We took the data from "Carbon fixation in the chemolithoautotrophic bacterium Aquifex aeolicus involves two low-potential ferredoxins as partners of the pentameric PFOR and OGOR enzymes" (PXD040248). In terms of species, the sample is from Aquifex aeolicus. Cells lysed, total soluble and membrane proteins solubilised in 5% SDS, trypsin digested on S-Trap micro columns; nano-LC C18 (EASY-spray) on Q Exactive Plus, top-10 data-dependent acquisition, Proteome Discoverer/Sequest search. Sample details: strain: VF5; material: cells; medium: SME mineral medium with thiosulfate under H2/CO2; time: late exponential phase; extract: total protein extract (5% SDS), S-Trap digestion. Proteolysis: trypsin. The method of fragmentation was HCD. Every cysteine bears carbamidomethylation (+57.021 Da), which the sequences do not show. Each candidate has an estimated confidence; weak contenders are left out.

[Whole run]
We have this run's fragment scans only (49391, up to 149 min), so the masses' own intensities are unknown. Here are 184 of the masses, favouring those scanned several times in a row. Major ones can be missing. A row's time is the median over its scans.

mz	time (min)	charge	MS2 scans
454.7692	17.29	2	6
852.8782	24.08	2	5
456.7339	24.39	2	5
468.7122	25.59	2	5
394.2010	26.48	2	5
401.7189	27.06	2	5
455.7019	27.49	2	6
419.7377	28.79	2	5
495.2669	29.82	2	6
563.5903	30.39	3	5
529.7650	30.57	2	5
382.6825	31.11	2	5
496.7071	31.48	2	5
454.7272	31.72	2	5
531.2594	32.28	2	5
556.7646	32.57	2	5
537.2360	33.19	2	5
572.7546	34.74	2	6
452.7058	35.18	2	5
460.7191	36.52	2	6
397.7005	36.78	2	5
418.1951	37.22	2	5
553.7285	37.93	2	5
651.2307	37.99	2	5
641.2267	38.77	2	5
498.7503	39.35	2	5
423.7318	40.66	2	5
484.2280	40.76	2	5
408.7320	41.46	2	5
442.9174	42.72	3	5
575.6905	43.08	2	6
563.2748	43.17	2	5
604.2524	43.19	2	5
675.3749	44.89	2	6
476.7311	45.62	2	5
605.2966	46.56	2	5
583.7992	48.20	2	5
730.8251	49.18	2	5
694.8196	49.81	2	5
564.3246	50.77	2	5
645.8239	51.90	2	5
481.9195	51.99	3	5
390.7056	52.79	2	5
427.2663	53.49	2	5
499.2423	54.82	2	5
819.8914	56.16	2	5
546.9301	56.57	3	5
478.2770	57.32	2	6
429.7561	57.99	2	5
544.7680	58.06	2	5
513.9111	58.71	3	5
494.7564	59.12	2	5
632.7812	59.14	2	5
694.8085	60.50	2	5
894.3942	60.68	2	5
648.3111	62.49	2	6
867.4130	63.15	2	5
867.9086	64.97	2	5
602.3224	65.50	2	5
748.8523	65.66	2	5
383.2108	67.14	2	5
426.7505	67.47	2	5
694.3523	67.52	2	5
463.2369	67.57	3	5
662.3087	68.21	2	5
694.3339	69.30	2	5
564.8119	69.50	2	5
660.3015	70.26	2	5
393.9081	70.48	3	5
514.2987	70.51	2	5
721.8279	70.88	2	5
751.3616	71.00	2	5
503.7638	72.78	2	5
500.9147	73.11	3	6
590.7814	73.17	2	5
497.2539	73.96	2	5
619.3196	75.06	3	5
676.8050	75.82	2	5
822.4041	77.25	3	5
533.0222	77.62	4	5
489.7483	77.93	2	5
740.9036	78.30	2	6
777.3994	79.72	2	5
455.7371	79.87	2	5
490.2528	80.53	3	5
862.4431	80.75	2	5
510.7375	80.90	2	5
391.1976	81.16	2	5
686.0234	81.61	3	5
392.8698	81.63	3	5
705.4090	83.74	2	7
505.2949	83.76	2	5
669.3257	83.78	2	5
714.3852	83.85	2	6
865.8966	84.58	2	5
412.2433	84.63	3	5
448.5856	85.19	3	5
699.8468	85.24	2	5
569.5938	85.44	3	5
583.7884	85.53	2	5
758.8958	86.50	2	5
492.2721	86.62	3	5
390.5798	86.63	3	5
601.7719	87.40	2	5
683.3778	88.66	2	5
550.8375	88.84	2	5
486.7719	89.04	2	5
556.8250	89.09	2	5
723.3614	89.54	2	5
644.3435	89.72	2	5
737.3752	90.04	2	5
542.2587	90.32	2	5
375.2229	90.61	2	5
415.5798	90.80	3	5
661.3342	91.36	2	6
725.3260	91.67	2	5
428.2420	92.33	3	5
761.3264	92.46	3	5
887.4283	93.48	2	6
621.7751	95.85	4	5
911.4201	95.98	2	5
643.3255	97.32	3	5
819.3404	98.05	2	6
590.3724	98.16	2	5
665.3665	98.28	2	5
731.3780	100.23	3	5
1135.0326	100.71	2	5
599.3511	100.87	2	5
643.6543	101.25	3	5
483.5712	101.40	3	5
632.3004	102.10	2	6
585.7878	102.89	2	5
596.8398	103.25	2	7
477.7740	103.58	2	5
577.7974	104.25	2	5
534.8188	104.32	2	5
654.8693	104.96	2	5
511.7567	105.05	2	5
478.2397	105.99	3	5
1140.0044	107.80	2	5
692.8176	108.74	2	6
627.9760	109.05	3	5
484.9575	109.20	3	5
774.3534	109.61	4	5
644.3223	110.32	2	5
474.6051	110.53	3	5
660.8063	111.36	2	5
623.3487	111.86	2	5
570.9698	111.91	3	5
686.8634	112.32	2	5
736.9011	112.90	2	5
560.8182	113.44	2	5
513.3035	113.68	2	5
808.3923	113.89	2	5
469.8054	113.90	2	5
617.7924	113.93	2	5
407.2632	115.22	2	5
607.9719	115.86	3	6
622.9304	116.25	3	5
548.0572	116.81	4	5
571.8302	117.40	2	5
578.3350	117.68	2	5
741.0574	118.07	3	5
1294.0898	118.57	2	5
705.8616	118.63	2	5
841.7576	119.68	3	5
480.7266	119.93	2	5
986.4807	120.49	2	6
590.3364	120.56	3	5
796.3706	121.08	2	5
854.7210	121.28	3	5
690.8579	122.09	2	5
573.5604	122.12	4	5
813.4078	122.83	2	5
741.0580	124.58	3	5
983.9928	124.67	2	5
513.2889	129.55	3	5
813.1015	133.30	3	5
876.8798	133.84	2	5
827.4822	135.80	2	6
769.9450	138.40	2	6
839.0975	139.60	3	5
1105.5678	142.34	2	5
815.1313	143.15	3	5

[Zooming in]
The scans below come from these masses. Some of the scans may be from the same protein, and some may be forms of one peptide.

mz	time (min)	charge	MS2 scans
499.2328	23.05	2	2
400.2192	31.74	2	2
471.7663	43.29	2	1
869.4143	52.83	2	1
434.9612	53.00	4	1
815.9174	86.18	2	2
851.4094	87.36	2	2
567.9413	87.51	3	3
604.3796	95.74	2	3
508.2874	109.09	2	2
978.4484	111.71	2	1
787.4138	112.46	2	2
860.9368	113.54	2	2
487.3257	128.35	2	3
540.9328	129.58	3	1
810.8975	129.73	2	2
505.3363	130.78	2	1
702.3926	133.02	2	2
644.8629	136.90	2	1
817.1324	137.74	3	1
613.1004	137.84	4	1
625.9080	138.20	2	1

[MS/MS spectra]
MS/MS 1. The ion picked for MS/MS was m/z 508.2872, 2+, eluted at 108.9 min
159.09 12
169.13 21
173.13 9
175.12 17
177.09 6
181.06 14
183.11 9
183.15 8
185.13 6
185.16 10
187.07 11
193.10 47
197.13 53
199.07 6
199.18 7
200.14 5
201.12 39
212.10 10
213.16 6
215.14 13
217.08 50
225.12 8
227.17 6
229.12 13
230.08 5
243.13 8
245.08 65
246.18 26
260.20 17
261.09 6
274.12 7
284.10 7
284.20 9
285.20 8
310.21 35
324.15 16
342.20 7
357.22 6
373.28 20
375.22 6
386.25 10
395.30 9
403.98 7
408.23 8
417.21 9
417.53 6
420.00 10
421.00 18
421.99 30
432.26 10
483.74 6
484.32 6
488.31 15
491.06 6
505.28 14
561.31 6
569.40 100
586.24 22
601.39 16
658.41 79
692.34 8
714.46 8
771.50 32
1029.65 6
Leading candidate: DEIGLLEVK [99%]
From: Lon protease (lon, O66605)
Labelled peaks:
- 658.41: y6
- 245.08: b2
- 217.08: a2
- 771.50: y7
- 246.18: y2
- 601.39: y5
- 488.31: y4
- 386.25: y7^2
- 284.20: IGL internal
- 342.20: LEV internal
- 357.22: y3-18
- 375.22: y3

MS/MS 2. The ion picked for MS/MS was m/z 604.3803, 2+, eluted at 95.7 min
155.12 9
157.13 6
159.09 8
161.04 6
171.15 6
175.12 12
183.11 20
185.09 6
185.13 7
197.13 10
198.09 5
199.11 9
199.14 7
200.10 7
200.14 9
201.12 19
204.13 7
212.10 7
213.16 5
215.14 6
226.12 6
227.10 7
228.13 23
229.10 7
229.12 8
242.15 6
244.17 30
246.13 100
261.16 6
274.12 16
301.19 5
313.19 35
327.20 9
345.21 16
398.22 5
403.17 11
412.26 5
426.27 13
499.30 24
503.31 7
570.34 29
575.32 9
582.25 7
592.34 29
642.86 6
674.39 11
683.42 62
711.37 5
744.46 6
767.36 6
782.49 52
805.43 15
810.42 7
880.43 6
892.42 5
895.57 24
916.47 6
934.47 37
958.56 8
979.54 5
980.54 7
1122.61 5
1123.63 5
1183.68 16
Leading candidate: IAQLVIAPVQR [99%]
From: Deoxyuridine 5'-triphosphate nucleotidohydrolase (dut, O66592)
Labelled peaks:
- 683.42: y6
- 782.49: y7
- 313.19: b3
- 570.34: y5
- 895.57: y8
- 499.30: y4
- 426.27: b4
- 175.12: y1
- 185.13: b2
- 157.13: a2

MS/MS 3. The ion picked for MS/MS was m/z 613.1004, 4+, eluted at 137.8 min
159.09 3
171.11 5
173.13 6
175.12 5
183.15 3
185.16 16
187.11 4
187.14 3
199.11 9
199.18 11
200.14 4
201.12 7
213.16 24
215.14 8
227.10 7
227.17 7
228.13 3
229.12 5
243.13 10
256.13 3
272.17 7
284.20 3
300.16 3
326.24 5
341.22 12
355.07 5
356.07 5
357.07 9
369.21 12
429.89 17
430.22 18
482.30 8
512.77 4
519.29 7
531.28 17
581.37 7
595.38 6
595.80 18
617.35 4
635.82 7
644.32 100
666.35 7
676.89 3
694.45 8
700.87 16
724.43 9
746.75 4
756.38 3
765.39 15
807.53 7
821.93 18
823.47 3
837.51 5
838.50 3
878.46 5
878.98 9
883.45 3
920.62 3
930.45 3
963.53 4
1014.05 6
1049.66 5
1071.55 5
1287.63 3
Leading candidate: VLIPTGLILEIPEGYEGQVRPR [99%]
From: Deoxyuridine 5'-triphosphate nucleotidohydrolase (dut, O66592)
Labelled peaks:
- 644.32: y11^2
- 213.16: b2
- 430.22: y11^3 13C
- 821.93: y14^2
- 595.80: y10^2
- 531.28: y9^2
- 429.89: y11^3
- 185.16: a2
- 700.87: y12^2
- 765.39: y13^2
- 369.21: IPTG internal
- 199.18: LI-28 internal
- 243.13: LE internal
- 199.11: PT internal
- 482.30: PTGLI internal
- 215.14: LE-28 internal
- 694.45: b7
- 807.53: b8
- 635.82: y11-17^2
- 581.37: b6
- 272.17: y2
- 227.10: PE internal
- 227.17: LI internal
- 595.38: PTGLIL internal
- 1014.05: y18^2
- 1049.66: b10
- 878.46: y15^2
- 171.11: GL internal
- 175.12: y1
- 326.24: b3
- 200.14: QV-28 internal
- 963.53: y17^2
- 756.38: y13-18^2
- 256.13: PTG internal
- 228.13: QV internal
- 920.62: b9
- 1287.63: y11
- 284.20: GLI internal

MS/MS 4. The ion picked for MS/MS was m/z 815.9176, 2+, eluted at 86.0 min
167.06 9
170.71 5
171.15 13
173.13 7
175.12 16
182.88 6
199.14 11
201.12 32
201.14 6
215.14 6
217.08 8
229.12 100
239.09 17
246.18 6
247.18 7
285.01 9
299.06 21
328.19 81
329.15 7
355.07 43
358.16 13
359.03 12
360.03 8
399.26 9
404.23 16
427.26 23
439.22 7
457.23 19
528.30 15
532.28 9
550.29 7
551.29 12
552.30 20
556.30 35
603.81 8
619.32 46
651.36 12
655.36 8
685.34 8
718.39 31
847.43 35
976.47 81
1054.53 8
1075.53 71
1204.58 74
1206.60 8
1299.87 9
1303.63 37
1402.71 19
Leading candidate: VEVVEVEEVSQTQR [99%]
From: Deoxyuridine 5'-triphosphate nucleotidohydrolase (dut, O66592)
Labelled peaks:
- 229.12: b2
- 328.19: b3
- 976.47: y8
- 1204.58: y10
- 1075.53: y9
- 619.32: y5
- 1303.63: y11
- 556.30: b5
- 847.43: y7
- 201.12: a2
- 718.39: y6
- 427.26: b4
- 457.23: EVVE internal
- 1402.71: y12
- 175.12: y1
- 404.23: y3
- 528.30: a5
- 358.16: EVE internal
- 171.15: VV-28 internal
- 199.14: VV internal
- 532.28: y4
- 399.26: a4
- 655.36: b6

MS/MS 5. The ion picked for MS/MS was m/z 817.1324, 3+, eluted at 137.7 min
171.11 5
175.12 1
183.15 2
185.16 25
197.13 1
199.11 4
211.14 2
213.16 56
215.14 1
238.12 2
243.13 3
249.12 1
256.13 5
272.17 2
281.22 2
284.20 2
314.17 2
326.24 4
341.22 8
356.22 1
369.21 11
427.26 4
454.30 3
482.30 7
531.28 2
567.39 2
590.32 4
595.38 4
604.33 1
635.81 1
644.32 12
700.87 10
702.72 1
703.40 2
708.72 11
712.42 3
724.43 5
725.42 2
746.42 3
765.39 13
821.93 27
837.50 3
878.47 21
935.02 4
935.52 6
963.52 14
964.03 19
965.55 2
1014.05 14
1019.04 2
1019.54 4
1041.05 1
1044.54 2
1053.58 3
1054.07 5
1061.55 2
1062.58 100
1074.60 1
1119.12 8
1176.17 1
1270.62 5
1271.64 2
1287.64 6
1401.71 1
Same neutral mass as scan 3, at another charge and at about the same time. The peaks in common include scan 3's y11, y11^2, y12^2, y13^2, y14^2, y15^2, y17^2 and y18^2.
Leading candidate: VLIPTGLILEIPEGYEGQVRPR [99%]
From: Deoxyuridine 5'-triphosphate nucleotidohydrolase (dut, O66592)
Labelled peaks:
- 1062.58: y19^2
- 213.16: b2
- 821.93: y14^2
- 185.16: a2
- 878.47: y15^2
- 964.03: y17^2 13C
- 963.52: y17^2
- 1014.05: y18^2
- 765.39: y13^2
- 644.32: y11^2
- 708.72: y19^3
- 369.21: IPTG internal
- 700.87: y12^2
- 1119.12: y20^2
- 482.30: PTGLI internal
- 1287.64: y11
- 935.52: y16^2 13C
- 1054.07: y19-17^2
- 171.11: GL internal
- 256.13: PTG internal
- 1270.62: y11-17
- 199.11: PT internal
- 326.24: b3
- 935.02: y16^2
- 595.38: PTGLIL internal
- 712.42: y6
- 746.42: y20^3
- 1053.58: y19-18^2
- 243.13: LE internal
- 272.17: y2
- 1061.55: y9
- 238.12: PTG-18 internal
- 284.20: GLI internal
- 531.28: y9^2
- 183.15: IP-28 internal
- 211.14: IP internal
- 215.14: LE-28 internal
- 175.12: y1
- 356.22: ILE internal
- 635.81: y11-17^2

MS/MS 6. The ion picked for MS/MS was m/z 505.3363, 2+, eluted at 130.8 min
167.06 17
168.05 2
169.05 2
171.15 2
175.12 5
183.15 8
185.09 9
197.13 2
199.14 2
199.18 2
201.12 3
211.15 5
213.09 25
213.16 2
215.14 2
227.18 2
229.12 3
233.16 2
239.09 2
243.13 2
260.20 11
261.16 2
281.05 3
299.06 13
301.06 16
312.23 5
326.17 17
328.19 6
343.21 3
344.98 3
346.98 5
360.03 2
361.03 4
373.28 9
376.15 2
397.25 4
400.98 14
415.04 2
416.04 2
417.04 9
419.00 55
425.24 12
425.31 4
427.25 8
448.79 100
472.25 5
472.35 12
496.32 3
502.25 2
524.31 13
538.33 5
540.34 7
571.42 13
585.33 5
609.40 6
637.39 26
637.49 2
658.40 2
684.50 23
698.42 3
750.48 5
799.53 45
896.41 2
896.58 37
Leading candidate: IPDLVVLIK [99%]
From: Lon protease (lon, O66605)
Labelled peaks:
- 448.79: y8^2
- 799.53: y7
- 896.58: y8
- 637.39: b6
- 213.09: PD internal
- 684.50: y6
- 326.17: b3
- 571.42: y5
- 524.31: PDLVV internal
- 425.24: PDLV internal
- 472.35: y4
- 260.20: y2
- 373.28: y3
- 185.09: PD-28 internal
- 183.15: a2
- 427.25: DLVV internal
- 328.19: DLV internal
- 609.40: a6
- 312.23: LVV internal
- 750.48: b7
- 211.15: b2
- 538.33: b5
- 425.31: LVVL internal
- 201.12: DL-28 internal
- 229.12: DL internal
- 199.14: VV internal
- 213.16: LV internal
- 227.18: LI internal
- 171.15: VV-28 internal
- 199.18: LI-28 internal

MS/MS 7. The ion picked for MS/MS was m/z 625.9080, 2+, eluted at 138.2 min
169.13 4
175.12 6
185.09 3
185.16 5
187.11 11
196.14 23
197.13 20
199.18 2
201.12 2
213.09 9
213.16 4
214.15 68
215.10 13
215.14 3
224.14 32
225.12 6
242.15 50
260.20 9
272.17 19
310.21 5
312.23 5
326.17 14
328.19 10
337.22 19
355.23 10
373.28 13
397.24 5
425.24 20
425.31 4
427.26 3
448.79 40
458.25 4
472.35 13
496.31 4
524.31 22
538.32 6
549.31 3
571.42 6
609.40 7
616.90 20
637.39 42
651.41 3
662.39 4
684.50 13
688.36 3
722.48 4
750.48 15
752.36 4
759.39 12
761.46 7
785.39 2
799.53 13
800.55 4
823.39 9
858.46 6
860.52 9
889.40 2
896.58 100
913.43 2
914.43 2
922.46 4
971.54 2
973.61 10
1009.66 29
Compared with scan 6, the neutral mass is about 241.14 Da heavier. Recurring here: scan 6's y2, y3, y4, y5, y6, y7, y8 and y8^2.
Leading candidate: QIIPDLVVLIK [99%]
From: Lon protease (lon, O66605)
Labelled peaks:
- 896.58: y8
- 214.15: a2
- 242.15: b2
- 637.39: PDLVVL internal
- 448.79: y8^2
- 224.14: b2-18
- 1009.66: y9
- 524.31: PDLVV internal
- 616.90: precursor-18^2
- 425.24: PDLV internal
- 337.22: b3-18
- 326.17: IPD internal
- 684.50: y6
- 799.53: y7
- 472.35: y4
- 373.28: y3
- 973.61: b9-18
- 355.23: b3
- 860.52: b8-18
- 260.20: y2
- 213.09: PD internal
- 761.46: b7-18
- 571.42: y5
- 225.12: b2-17
- 185.16: LV-28 internal
- 312.23: LVV internal
- 213.16: LV internal
- 425.31: LVVL internal
- 662.39: b6-18
- 549.31: b5-18
- 185.09: PD-28 internal
Likely co-fragmented peptide: DVLVAFM[Oxidation]PWR (2+, m/z 625.32): y1 175.12, b2 215.10, b3 328.19, b4 427.26, y3 458.25, y6 823.39, y7 922.46

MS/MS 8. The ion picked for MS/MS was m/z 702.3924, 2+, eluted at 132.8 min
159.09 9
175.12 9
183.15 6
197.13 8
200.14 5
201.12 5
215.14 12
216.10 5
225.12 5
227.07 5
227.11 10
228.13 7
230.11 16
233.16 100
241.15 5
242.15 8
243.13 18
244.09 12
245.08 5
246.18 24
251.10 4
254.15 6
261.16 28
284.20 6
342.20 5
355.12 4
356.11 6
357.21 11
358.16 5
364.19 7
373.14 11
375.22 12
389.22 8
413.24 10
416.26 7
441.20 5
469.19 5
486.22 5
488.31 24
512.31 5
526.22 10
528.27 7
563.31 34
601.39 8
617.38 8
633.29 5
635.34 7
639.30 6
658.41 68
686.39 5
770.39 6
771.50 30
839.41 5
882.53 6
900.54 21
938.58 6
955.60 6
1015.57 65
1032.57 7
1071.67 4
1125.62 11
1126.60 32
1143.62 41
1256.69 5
Relative to scan 1, this peptide measures about 388.21 Da heavier. Recurring here: scan 1's y2, y3, y4, y5, y6 and y7. Moved by the same mass: that scan's b2 to 633.29 (b5 here).
Leading candidate: FLQDEIGLLEVK [99%]
From: Lon protease (lon, O66605)
Labelled peaks:
- 233.16: a2
- 658.41: y6
- 1015.57: y9
- 1143.62: y10
- 563.31: y10-18^2
- 1126.60: y10-17
- 771.50: y7
- 261.16: b2
- 246.18: y2
- 488.31: y4
- 900.54: y8
- 243.13: EI internal
- 215.14: EI-28 internal
- 244.09: QD internal
- 375.22: y3
- 373.14: QDE internal
- 357.21: y3-18
- 1125.62: y10-18
- 413.24: EIGL internal
- 389.22: b3
- 242.15: LQ internal
- 601.39: y5
- 882.53: y8-18
- 284.20: IGL internal
- 227.07: DE-18 internal
- 486.22: LQDE internal
- 342.20: LEV internal
- 633.29: b5
- 358.16: DEI internal
- 216.10: QD-28 internal
- 225.12: EI-18 internal
- 245.08: DE internal
- 355.12: QDE-18 internal

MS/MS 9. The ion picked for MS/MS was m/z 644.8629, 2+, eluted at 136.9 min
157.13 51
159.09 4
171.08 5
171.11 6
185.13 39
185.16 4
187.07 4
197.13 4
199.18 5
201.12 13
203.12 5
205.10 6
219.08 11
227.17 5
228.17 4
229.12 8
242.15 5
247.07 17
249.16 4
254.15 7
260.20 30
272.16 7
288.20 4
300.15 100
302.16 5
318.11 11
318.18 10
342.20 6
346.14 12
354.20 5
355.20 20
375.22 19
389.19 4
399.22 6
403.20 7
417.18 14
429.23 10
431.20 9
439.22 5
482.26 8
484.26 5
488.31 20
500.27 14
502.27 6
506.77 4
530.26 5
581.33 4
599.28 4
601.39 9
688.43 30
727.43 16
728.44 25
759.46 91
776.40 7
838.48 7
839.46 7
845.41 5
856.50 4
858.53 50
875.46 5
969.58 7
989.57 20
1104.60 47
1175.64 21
Leading candidate: LADMVASILDIK [99%]
From: Lon protease (lon, O66605)
Labelled peaks:
- 300.15: b3
- 759.46: y7
- 157.13: a2
- 858.53: y8
- 1104.60: y10
- 185.13: b2
- 688.43: y6
- 260.20: y2
- 1175.64: y11
- 989.57: y9
- 488.31: y4
- 375.22: y3
- 247.07: DM internal
- 417.18: ADMV internal
- 201.12: SI internal
- 346.14: DMV internal
- 219.08: DM-28 internal
- 318.11: ADM internal
- 429.23: SILD internal
- 431.20: b4
- 601.39: y5
- 229.12: LD internal
- 403.20: a4
- 272.16: a3
- 502.27: a5
- 171.11: VA internal
- 342.20: ILD internal
- 530.26: b5
- 227.17: IL internal
- 199.18: IL-28 internal
- 389.19: MVAS internal
- 187.07: AD internal

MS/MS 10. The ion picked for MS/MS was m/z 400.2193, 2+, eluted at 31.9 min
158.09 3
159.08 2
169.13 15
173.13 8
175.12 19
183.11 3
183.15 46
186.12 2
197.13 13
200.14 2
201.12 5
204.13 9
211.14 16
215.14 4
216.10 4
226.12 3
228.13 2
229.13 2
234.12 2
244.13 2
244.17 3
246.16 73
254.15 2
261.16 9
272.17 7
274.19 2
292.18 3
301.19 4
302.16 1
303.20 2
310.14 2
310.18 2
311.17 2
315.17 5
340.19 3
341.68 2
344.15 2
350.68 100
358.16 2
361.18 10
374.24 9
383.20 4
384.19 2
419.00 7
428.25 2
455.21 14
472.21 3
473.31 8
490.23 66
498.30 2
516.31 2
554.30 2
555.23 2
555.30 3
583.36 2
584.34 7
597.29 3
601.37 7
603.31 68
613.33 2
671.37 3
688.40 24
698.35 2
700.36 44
Leading candidate: VPIEDAR [99%]
From: Lon protease (lon, O66605)
Labelled peaks:
- 350.68: y6^2
- 246.16: y2
- 603.31: y5
- 490.23: y4
- 183.15: PI-28 internal
- 700.36: y6
- 175.12: y1
- 211.14: PI internal
- 169.13: a2
- 455.21: PIED internal
- 197.13: b2
- 361.18: y3
- 472.21: y4-18
- 340.19: PIE internal
- 158.09: y1-17
- 229.13: y2-17
- 358.16: IED internal
- 344.15: y3-17
- 341.68: y6-18^2
- 302.16: y5^2

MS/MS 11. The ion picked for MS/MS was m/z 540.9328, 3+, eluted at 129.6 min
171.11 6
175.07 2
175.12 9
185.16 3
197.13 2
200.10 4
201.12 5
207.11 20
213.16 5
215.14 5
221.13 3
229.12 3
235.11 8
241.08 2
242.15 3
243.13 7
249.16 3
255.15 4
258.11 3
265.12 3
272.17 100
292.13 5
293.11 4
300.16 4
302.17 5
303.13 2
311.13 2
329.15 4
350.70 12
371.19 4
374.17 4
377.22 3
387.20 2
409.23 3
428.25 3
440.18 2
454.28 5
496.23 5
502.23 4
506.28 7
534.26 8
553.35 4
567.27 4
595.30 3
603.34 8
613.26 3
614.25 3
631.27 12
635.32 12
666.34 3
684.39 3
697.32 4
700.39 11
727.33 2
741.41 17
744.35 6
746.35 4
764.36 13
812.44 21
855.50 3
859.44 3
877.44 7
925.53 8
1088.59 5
Leading candidate: SSQAQEILETFDPR [99%]
From: Lon protease (lon, O66605)
Labelled peaks:
- 272.17: y2
- 764.36: y6
- 635.32: y5
- 631.27: b6
- 175.12: y1
- 534.26: y4
- 243.13: EI internal
- 877.44: y7
- 744.35: b7
- 215.14: EI-28 internal
- 502.23: b5
- 746.35: y6-18
- 329.15: AQE internal
- 371.19: QEI internal
- 374.17: b4
- 255.15: y2-17
- 200.10: QA internal
- 258.11: QE internal
- 613.26: b6-18
- 614.25: b6-17
- 859.44: y7-18
- 303.13: b3
- 387.20: y3
- 175.07: b2
- 727.33: b7-17
- 311.13: AQE-18 internal
Likely co-fragmented peptide: VENFEEGTFVLVVPPPPHR (4+, m/z 541.54): b2 229.12, y3 409.23, y4 506.28, y5 603.34, y6 700.39

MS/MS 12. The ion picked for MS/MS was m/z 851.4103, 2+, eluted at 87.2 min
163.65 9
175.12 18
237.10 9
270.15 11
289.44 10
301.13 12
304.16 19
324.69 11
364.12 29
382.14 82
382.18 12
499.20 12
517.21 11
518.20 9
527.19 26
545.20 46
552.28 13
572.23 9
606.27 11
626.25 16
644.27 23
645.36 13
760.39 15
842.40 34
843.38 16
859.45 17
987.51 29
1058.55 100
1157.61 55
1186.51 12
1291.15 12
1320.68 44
Leading candidate: EDHYVAQVDVIEER [99%]
From: Lon protease (lon, O66605)
Labelled peaks:
- 1058.55: y9
- 382.14: b3
- 1157.61: y10
- 545.20: b4
- 1320.68: y11
- 842.40: precursor-18^2
- 364.12: b3-18
- 987.51: y8
- 527.19: b4-18
- 644.27: b5
- 304.16: y2
- 175.12: y1
- 859.45: y7
- 626.25: b5-18
- 760.39: y6
- 645.36: y5
- 301.13: HY internal
- 517.21: a4

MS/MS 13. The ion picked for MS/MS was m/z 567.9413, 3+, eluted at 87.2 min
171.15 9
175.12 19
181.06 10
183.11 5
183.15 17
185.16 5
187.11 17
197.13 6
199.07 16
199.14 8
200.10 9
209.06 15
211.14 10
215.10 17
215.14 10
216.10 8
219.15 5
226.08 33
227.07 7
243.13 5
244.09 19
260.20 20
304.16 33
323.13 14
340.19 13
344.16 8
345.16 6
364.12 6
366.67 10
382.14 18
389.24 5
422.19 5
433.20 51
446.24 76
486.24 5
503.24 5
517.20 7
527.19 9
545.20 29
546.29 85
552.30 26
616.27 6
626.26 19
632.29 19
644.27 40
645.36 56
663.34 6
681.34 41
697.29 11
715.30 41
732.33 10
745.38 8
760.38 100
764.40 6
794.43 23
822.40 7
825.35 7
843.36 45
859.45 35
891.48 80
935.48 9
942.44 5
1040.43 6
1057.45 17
Same neutral mass as scan 12, in a different charge state and at about the same time. The peaks in common include that scan's b3, b4, b5, y1, y2, y5, y6 and y7.
Leading candidate: EDHYVAQVDVIEER [99%]
From: Lon protease (lon, O66605)
Labelled peaks:
- 760.38: y6
- 546.29: y4
- 645.36: y5
- 433.20: y3
- 843.36: b7
- 715.30: b6
- 644.27: b5
- 859.45: y7
- 304.16: y2
- 545.20: b4
- 175.12: y1
- 626.26: b5-18
- 382.14: b3
- 1057.45: b9
- 215.10: VD internal
- 187.11: VD-28 internal
- 697.29: b6-18
- 215.14: IE-28 internal
- 200.10: AQ internal
- 527.19: b4-18
- 227.07: b2-18
- 517.20: a4
- 825.35: b7-18
- 364.12: b3-18
- 616.27: a5
- 1040.43: b9-17
- 942.44: b8
- 243.13: IE internal
- 422.19: b7^2

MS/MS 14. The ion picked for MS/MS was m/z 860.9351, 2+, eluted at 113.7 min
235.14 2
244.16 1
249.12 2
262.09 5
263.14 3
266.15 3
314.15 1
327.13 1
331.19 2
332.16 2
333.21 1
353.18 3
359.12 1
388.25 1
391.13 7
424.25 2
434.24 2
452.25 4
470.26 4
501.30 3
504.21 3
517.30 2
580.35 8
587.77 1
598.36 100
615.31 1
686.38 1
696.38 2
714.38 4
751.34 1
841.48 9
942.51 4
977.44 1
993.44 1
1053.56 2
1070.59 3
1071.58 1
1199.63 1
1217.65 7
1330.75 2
Leading candidate: M[Oxidation]NELFQTPQVEAGIK [99%]
From: Lon protease (lon, O66605)
Labelled peaks:
- 598.36: y6-18
- 841.48: y8
- 1217.65: y11
- 391.13: b3
- 262.09: b2
- 942.51: y9
- 1070.59: y10
- 504.21: b4
- 1330.75: y12
- 1053.56: y10-17
- 517.30: y5
- 327.13: b3-64
- 977.44: b8
- 1199.63: y11-18
- 388.25: y4

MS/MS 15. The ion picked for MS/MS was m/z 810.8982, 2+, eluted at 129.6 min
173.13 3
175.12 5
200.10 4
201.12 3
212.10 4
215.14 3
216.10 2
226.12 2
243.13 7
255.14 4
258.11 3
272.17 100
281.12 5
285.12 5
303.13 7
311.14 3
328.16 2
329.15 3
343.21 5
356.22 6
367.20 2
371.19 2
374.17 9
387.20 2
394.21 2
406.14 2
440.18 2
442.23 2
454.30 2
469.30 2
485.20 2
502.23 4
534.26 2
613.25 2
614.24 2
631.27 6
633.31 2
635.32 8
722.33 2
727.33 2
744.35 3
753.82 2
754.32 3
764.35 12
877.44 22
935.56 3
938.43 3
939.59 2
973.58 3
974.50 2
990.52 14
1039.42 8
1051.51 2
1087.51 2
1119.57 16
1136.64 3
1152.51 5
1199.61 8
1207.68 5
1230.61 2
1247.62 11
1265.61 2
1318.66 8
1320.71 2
Same neutral mass as scan 11, in a different charge state and at about the same time. The peaks in common include scan 11's b7, y1, y2, y3, y4, y5, y6 and y7.
Leading candidate: SSQAQEILETFDPR [99%]
From: Lon protease (lon, O66605)
Labelled peaks:
- 272.17: y2
- 877.44: y7
- 1119.57: y9
- 990.52: y8
- 764.35: y6
- 1247.62: y10
- 374.17: b4
- 1318.66: y11
- 635.32: y5
- 303.13: b3
- 243.13: EI internal
- 356.22: EIL internal
- 631.27: b6
- 175.12: y1
- 285.12: b3-18
- 200.10: QA internal
- 255.14: y2-17
- 502.23: b5
- 215.14: EI-28 internal
- 744.35: b7
- 311.14: AQE-18 internal
- 329.15: AQE internal
- 534.26: y4
- 614.24: b6-17
- 216.10: SQ internal
- 442.23: AQEI internal
- 727.33: b7-17
- 328.16: QAQ internal
- 371.19: QEI internal
- 485.20: b5-17
- 387.20: y3

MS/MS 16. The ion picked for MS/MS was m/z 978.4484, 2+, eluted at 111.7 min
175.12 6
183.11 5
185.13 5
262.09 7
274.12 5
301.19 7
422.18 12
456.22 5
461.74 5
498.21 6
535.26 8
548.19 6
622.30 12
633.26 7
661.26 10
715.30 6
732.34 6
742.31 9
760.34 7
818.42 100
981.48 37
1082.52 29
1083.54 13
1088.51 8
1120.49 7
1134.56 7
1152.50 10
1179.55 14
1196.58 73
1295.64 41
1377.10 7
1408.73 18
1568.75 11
Leading candidate: GSGGECLVNTYPVSLSCR [99%]
From: Response regulatory domain-containing protein (aq_601, O66860)
Labelled peaks:
- 818.42: y7
- 1196.58: y10
- 1295.64: y11
- 981.48: y8
- 1082.52: y9
- 1408.73: y12
- 1179.55: y10-17
- 422.18: y3
- 622.30: y5
- 1568.75: y13
- 661.26: b7
- 742.31: b8-18
- 535.26: y4
- 1120.49: b11-18
- 760.34: b8
- 732.34: a8
- 175.12: y1
- 274.12: CL internal

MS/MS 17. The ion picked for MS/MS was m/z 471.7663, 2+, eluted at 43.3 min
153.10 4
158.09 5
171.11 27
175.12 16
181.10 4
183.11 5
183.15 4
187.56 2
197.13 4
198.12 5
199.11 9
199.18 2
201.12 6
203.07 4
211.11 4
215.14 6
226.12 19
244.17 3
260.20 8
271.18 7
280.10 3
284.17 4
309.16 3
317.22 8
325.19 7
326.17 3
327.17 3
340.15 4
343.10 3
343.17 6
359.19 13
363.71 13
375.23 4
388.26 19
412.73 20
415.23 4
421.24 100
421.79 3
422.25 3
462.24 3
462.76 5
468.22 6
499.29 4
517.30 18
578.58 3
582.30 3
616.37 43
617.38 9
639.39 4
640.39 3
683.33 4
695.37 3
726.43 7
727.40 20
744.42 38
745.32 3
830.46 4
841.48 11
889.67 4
Against scan 14, this peptide measures about 778.34 Da lighter. Recurring here: scan 14's y4, y5 and y8.
Leading candidate: TPQVEAGIK [99%]
From: Lon protease (lon, O66605)
Labelled peaks:
- 421.24: y8^2
- 616.37: y6
- 744.42: y7
- 171.11: a2
- 412.73: y8-17^2
- 727.40: y7-17
- 226.12: PQ internal
- 388.26: y4
- 517.30: y5
- 363.71: y7-18^2
- 841.48: y8
- 199.11: b2
- 260.20: y2
- 317.22: y3
- 325.19: PQV internal
- 726.43: y7-18
- 462.76: precursor-18^2
- 198.12: PQ-28 internal
- 181.10: b2-18
- 499.29: y5-18
- 683.33: b7
- 327.17: b3
- 309.16: b3-18

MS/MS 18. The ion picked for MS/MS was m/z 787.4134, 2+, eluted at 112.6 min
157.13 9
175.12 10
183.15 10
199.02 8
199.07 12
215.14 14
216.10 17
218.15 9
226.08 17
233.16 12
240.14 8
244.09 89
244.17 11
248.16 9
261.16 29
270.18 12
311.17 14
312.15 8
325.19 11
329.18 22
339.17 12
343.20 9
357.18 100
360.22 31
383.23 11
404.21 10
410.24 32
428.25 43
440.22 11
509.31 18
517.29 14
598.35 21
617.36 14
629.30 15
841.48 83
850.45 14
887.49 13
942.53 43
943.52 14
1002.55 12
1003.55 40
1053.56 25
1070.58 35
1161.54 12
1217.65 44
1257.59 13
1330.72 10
Relative to scan 14, the neutral mass is about 147.04 Da lighter. Shared peaks include scan 14's y5, y8, y9, y10, y11 and y12. Shifted by that mass: that scan's b3 to 244.09 (b2 here), b4 to 357.18 (b3 here).
Leading candidate: NELFQTPQVEAGIK [99%]
From: Lon protease (lon, O66605)
Labelled peaks:
- 357.18: b3
- 244.09: b2
- 841.48: y8
- 1217.65: y11
- 942.53: y9
- 1070.58: y10
- 1053.56: y10-17
- 329.18: a3
- 598.35: y6-18
- 216.10: a2
- 226.08: b2-18
- 517.29: y5
- 1257.59: b11
- 339.17: b3-18
- 325.19: PQV internal
- 1330.72: y12

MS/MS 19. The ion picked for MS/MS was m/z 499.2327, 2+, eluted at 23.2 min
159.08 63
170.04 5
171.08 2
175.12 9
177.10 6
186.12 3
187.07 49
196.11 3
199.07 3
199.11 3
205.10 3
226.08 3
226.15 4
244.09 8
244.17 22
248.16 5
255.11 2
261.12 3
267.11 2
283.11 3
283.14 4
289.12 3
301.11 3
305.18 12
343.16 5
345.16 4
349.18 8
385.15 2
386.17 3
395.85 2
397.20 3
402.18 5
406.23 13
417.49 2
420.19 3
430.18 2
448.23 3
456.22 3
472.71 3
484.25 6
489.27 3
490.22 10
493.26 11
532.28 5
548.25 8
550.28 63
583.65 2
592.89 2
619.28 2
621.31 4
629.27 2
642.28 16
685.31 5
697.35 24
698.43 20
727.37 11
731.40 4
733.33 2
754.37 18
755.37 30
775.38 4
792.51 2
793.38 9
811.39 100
Leading candidate: GEGGFGSTGTK [99%]
From: Deoxyuridine 5'-triphosphate nucleotidohydrolase (dut, O66592)
Labelled peaks:
- 811.39: y9
- 159.08: a2
- 550.28: y6
- 187.07: b2
- 697.35: y7
- 754.37: y8
- 406.23: y4
- 305.18: y3
- 493.26: y5
- 490.22: precursor-18^2
- 793.38: y9-18
- 349.18: y7^2
- 244.09: b3
- 177.10: GF-28 internal
- 532.28: y6-18
- 248.16: y2
- 226.08: b3-18
- 301.11: b4
- 397.20: y9-18^2
- 283.11: b4-18
- 205.10: GF internal
- 430.18: b5-18

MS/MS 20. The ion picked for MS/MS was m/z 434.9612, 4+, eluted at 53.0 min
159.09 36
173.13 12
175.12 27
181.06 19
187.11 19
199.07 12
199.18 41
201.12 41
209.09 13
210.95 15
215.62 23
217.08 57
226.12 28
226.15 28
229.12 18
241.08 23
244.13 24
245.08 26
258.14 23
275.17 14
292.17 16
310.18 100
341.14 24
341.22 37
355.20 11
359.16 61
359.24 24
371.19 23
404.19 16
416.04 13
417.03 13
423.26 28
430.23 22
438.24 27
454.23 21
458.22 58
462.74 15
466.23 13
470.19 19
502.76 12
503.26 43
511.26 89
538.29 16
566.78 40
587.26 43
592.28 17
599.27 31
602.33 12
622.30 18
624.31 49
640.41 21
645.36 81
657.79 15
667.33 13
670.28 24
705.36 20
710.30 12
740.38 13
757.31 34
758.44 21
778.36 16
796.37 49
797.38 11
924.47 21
Leading candidate: DKDVEEPKEEDIYK [99%]
From: Lon protease (lon, O66605)
Labelled peaks:
- 310.18: y2
- 511.26: y8^2
- 359.16: b3
- 458.22: b4
- 796.37: y6
- 587.26: b5
- 566.78: y9-18^2
- 599.27: PKEED internal
- 423.26: y3
- 226.12: b2-18
- 341.14: b3-18
- 244.13: b2
- 430.23: a4
- 924.47: y7
- 454.23: y7-17^2
- 292.17: y2-18
- 538.29: y4
- 778.36: y6-18
- 657.79: b11^2
- 462.74: y7^2
- 667.33: y5
- 355.20: EPK internal

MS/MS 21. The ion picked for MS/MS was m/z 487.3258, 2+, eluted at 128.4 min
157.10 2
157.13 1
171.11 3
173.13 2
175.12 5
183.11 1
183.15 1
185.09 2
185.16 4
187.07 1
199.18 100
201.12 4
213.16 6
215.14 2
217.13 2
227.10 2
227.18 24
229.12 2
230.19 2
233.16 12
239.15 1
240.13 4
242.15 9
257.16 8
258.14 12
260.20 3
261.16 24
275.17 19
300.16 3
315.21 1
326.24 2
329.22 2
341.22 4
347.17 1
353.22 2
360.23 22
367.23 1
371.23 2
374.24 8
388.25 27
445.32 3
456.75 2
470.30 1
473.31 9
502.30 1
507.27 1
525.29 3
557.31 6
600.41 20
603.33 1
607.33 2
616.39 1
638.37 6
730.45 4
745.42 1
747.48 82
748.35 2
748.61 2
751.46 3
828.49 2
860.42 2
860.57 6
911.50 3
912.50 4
Leading candidate: LIFLVLQK [99%]
From: Lon protease (lon, O66605)
Labelled peaks:
- 199.18: a2
- 747.48: y6
- 388.25: y3
- 227.18: b2
- 261.16: IF internal
- 360.23: FLV internal
- 600.41: y5
- 275.17: y2
- 258.14: y2-17
- 233.16: IF-28 internal
- 473.31: IFLV internal
- 242.15: LQ internal
- 374.24: b3
- 257.16: y2-18
- 213.16: LV internal
- 730.45: y6-17
- 185.16: LV-28 internal
- 341.22: VLQ internal
- 326.24: LVL internal
- 371.23: y3-17
- 470.30: y4-17

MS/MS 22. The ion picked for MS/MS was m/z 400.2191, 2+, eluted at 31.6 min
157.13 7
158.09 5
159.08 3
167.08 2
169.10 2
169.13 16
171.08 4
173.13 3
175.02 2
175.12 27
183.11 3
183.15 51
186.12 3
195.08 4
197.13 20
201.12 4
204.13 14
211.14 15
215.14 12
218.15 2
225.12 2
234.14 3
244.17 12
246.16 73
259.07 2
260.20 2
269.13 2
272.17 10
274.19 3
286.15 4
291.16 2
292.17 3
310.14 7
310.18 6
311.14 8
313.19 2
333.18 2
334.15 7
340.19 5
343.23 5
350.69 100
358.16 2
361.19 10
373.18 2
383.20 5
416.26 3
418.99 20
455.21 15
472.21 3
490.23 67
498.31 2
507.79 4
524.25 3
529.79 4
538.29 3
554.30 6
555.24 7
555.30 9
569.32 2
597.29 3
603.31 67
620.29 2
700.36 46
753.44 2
The same precursor as scan 10 and at about the same time. The peaks in common include scan 10's b2, y1, y2, y3, y4, y5, y6 and y6^2.
Leading candidate: VPIEDAR [99%]
From: Lon protease (lon, O66605)
Labelled peaks:
- 350.69: y6^2
- 246.16: y2
- 603.31: y5
- 490.23: y4
- 183.15: PI-28 internal
- 700.36: y6
- 175.12: y1
- 197.13: b2
- 169.13: a2
- 211.14: PI internal
- 455.21: PIED internal
- 361.19: y3
- 158.09: y1-17
- 340.19: PIE internal
- 472.21: y4-18
- 358.16: IED internal

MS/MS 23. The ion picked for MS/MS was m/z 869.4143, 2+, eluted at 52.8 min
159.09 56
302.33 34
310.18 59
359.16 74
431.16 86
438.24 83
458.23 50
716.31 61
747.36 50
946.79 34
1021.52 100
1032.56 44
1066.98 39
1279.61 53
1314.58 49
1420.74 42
Leading candidate: DKDVEEPKEEDIYK via the M+1 peak [85%]; or anything else [15%]
From: Lon protease (lon, O66605)
Labelled peaks:
- 1021.52: y8
- 359.16: b3
- 716.31: b6
- 310.18: y2
- 1279.61: y10
- 458.23: b4
- 747.36: y12^2
- 1314.58: b11

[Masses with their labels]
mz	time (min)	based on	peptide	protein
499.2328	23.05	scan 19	GEGGFGSTGTK	dut
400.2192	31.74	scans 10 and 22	VPIEDAR	lon
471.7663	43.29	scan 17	TPQVEAGIK	lon
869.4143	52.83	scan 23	DKDVEEPKEEDIYK via the M+1 peak	lon
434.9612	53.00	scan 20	DKDVEEPKEEDIYK	lon
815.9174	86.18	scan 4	VEVVEVEEVSQTQR	dut
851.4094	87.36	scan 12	EDHYVAQVDVIEER	lon
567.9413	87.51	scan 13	EDHYVAQVDVIEER	lon
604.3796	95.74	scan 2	IAQLVIAPVQR	dut
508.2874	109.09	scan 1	DEIGLLEVK	lon
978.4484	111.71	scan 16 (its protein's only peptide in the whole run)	GSGGECLVNTYPVSLSCR	Response regulatory domain-containing protein (O66860) (rests on one peptide)
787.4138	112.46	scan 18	NELFQTPQVEAGIK	lon
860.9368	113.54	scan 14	M[Oxidation]NELFQTPQVEAGIK	lon
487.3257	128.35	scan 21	LIFLVLQK	lon
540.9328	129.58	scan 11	SSQAQEILETFDPR	lon
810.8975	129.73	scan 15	SSQAQEILETFDPR	lon
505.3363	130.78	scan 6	IPDLVVLIK	lon
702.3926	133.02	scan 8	FLQDEIGLLEVK	lon
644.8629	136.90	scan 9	LADMVASILDIK	lon
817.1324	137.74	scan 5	VLIPTGLILEIPEGYEGQVRPR	dut
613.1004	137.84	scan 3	VLIPTGLILEIPEGYEGQVRPR	dut
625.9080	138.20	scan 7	QIIPDLVVLIK	lon

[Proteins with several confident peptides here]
- Scans 1, 6, 7, 8, 9, 10, 11, 12, 13, 14, 15, 17, 18, 20, 21, 22 and 23: 13 peptides of Lon protease (lon, O66605). These scans cover residues 1-15, 55-76, 87-93, 113-126, 157-167, 175-200 and 209-220 of its 795 residues.
- Scans 2, 3, 4, 5 and 19: 4 peptides of Deoxyuridine 5'-triphosphate nucleotidohydrolase (dut, O66592). These scans cover residues 48-69 and 115-150 of its 150 residues.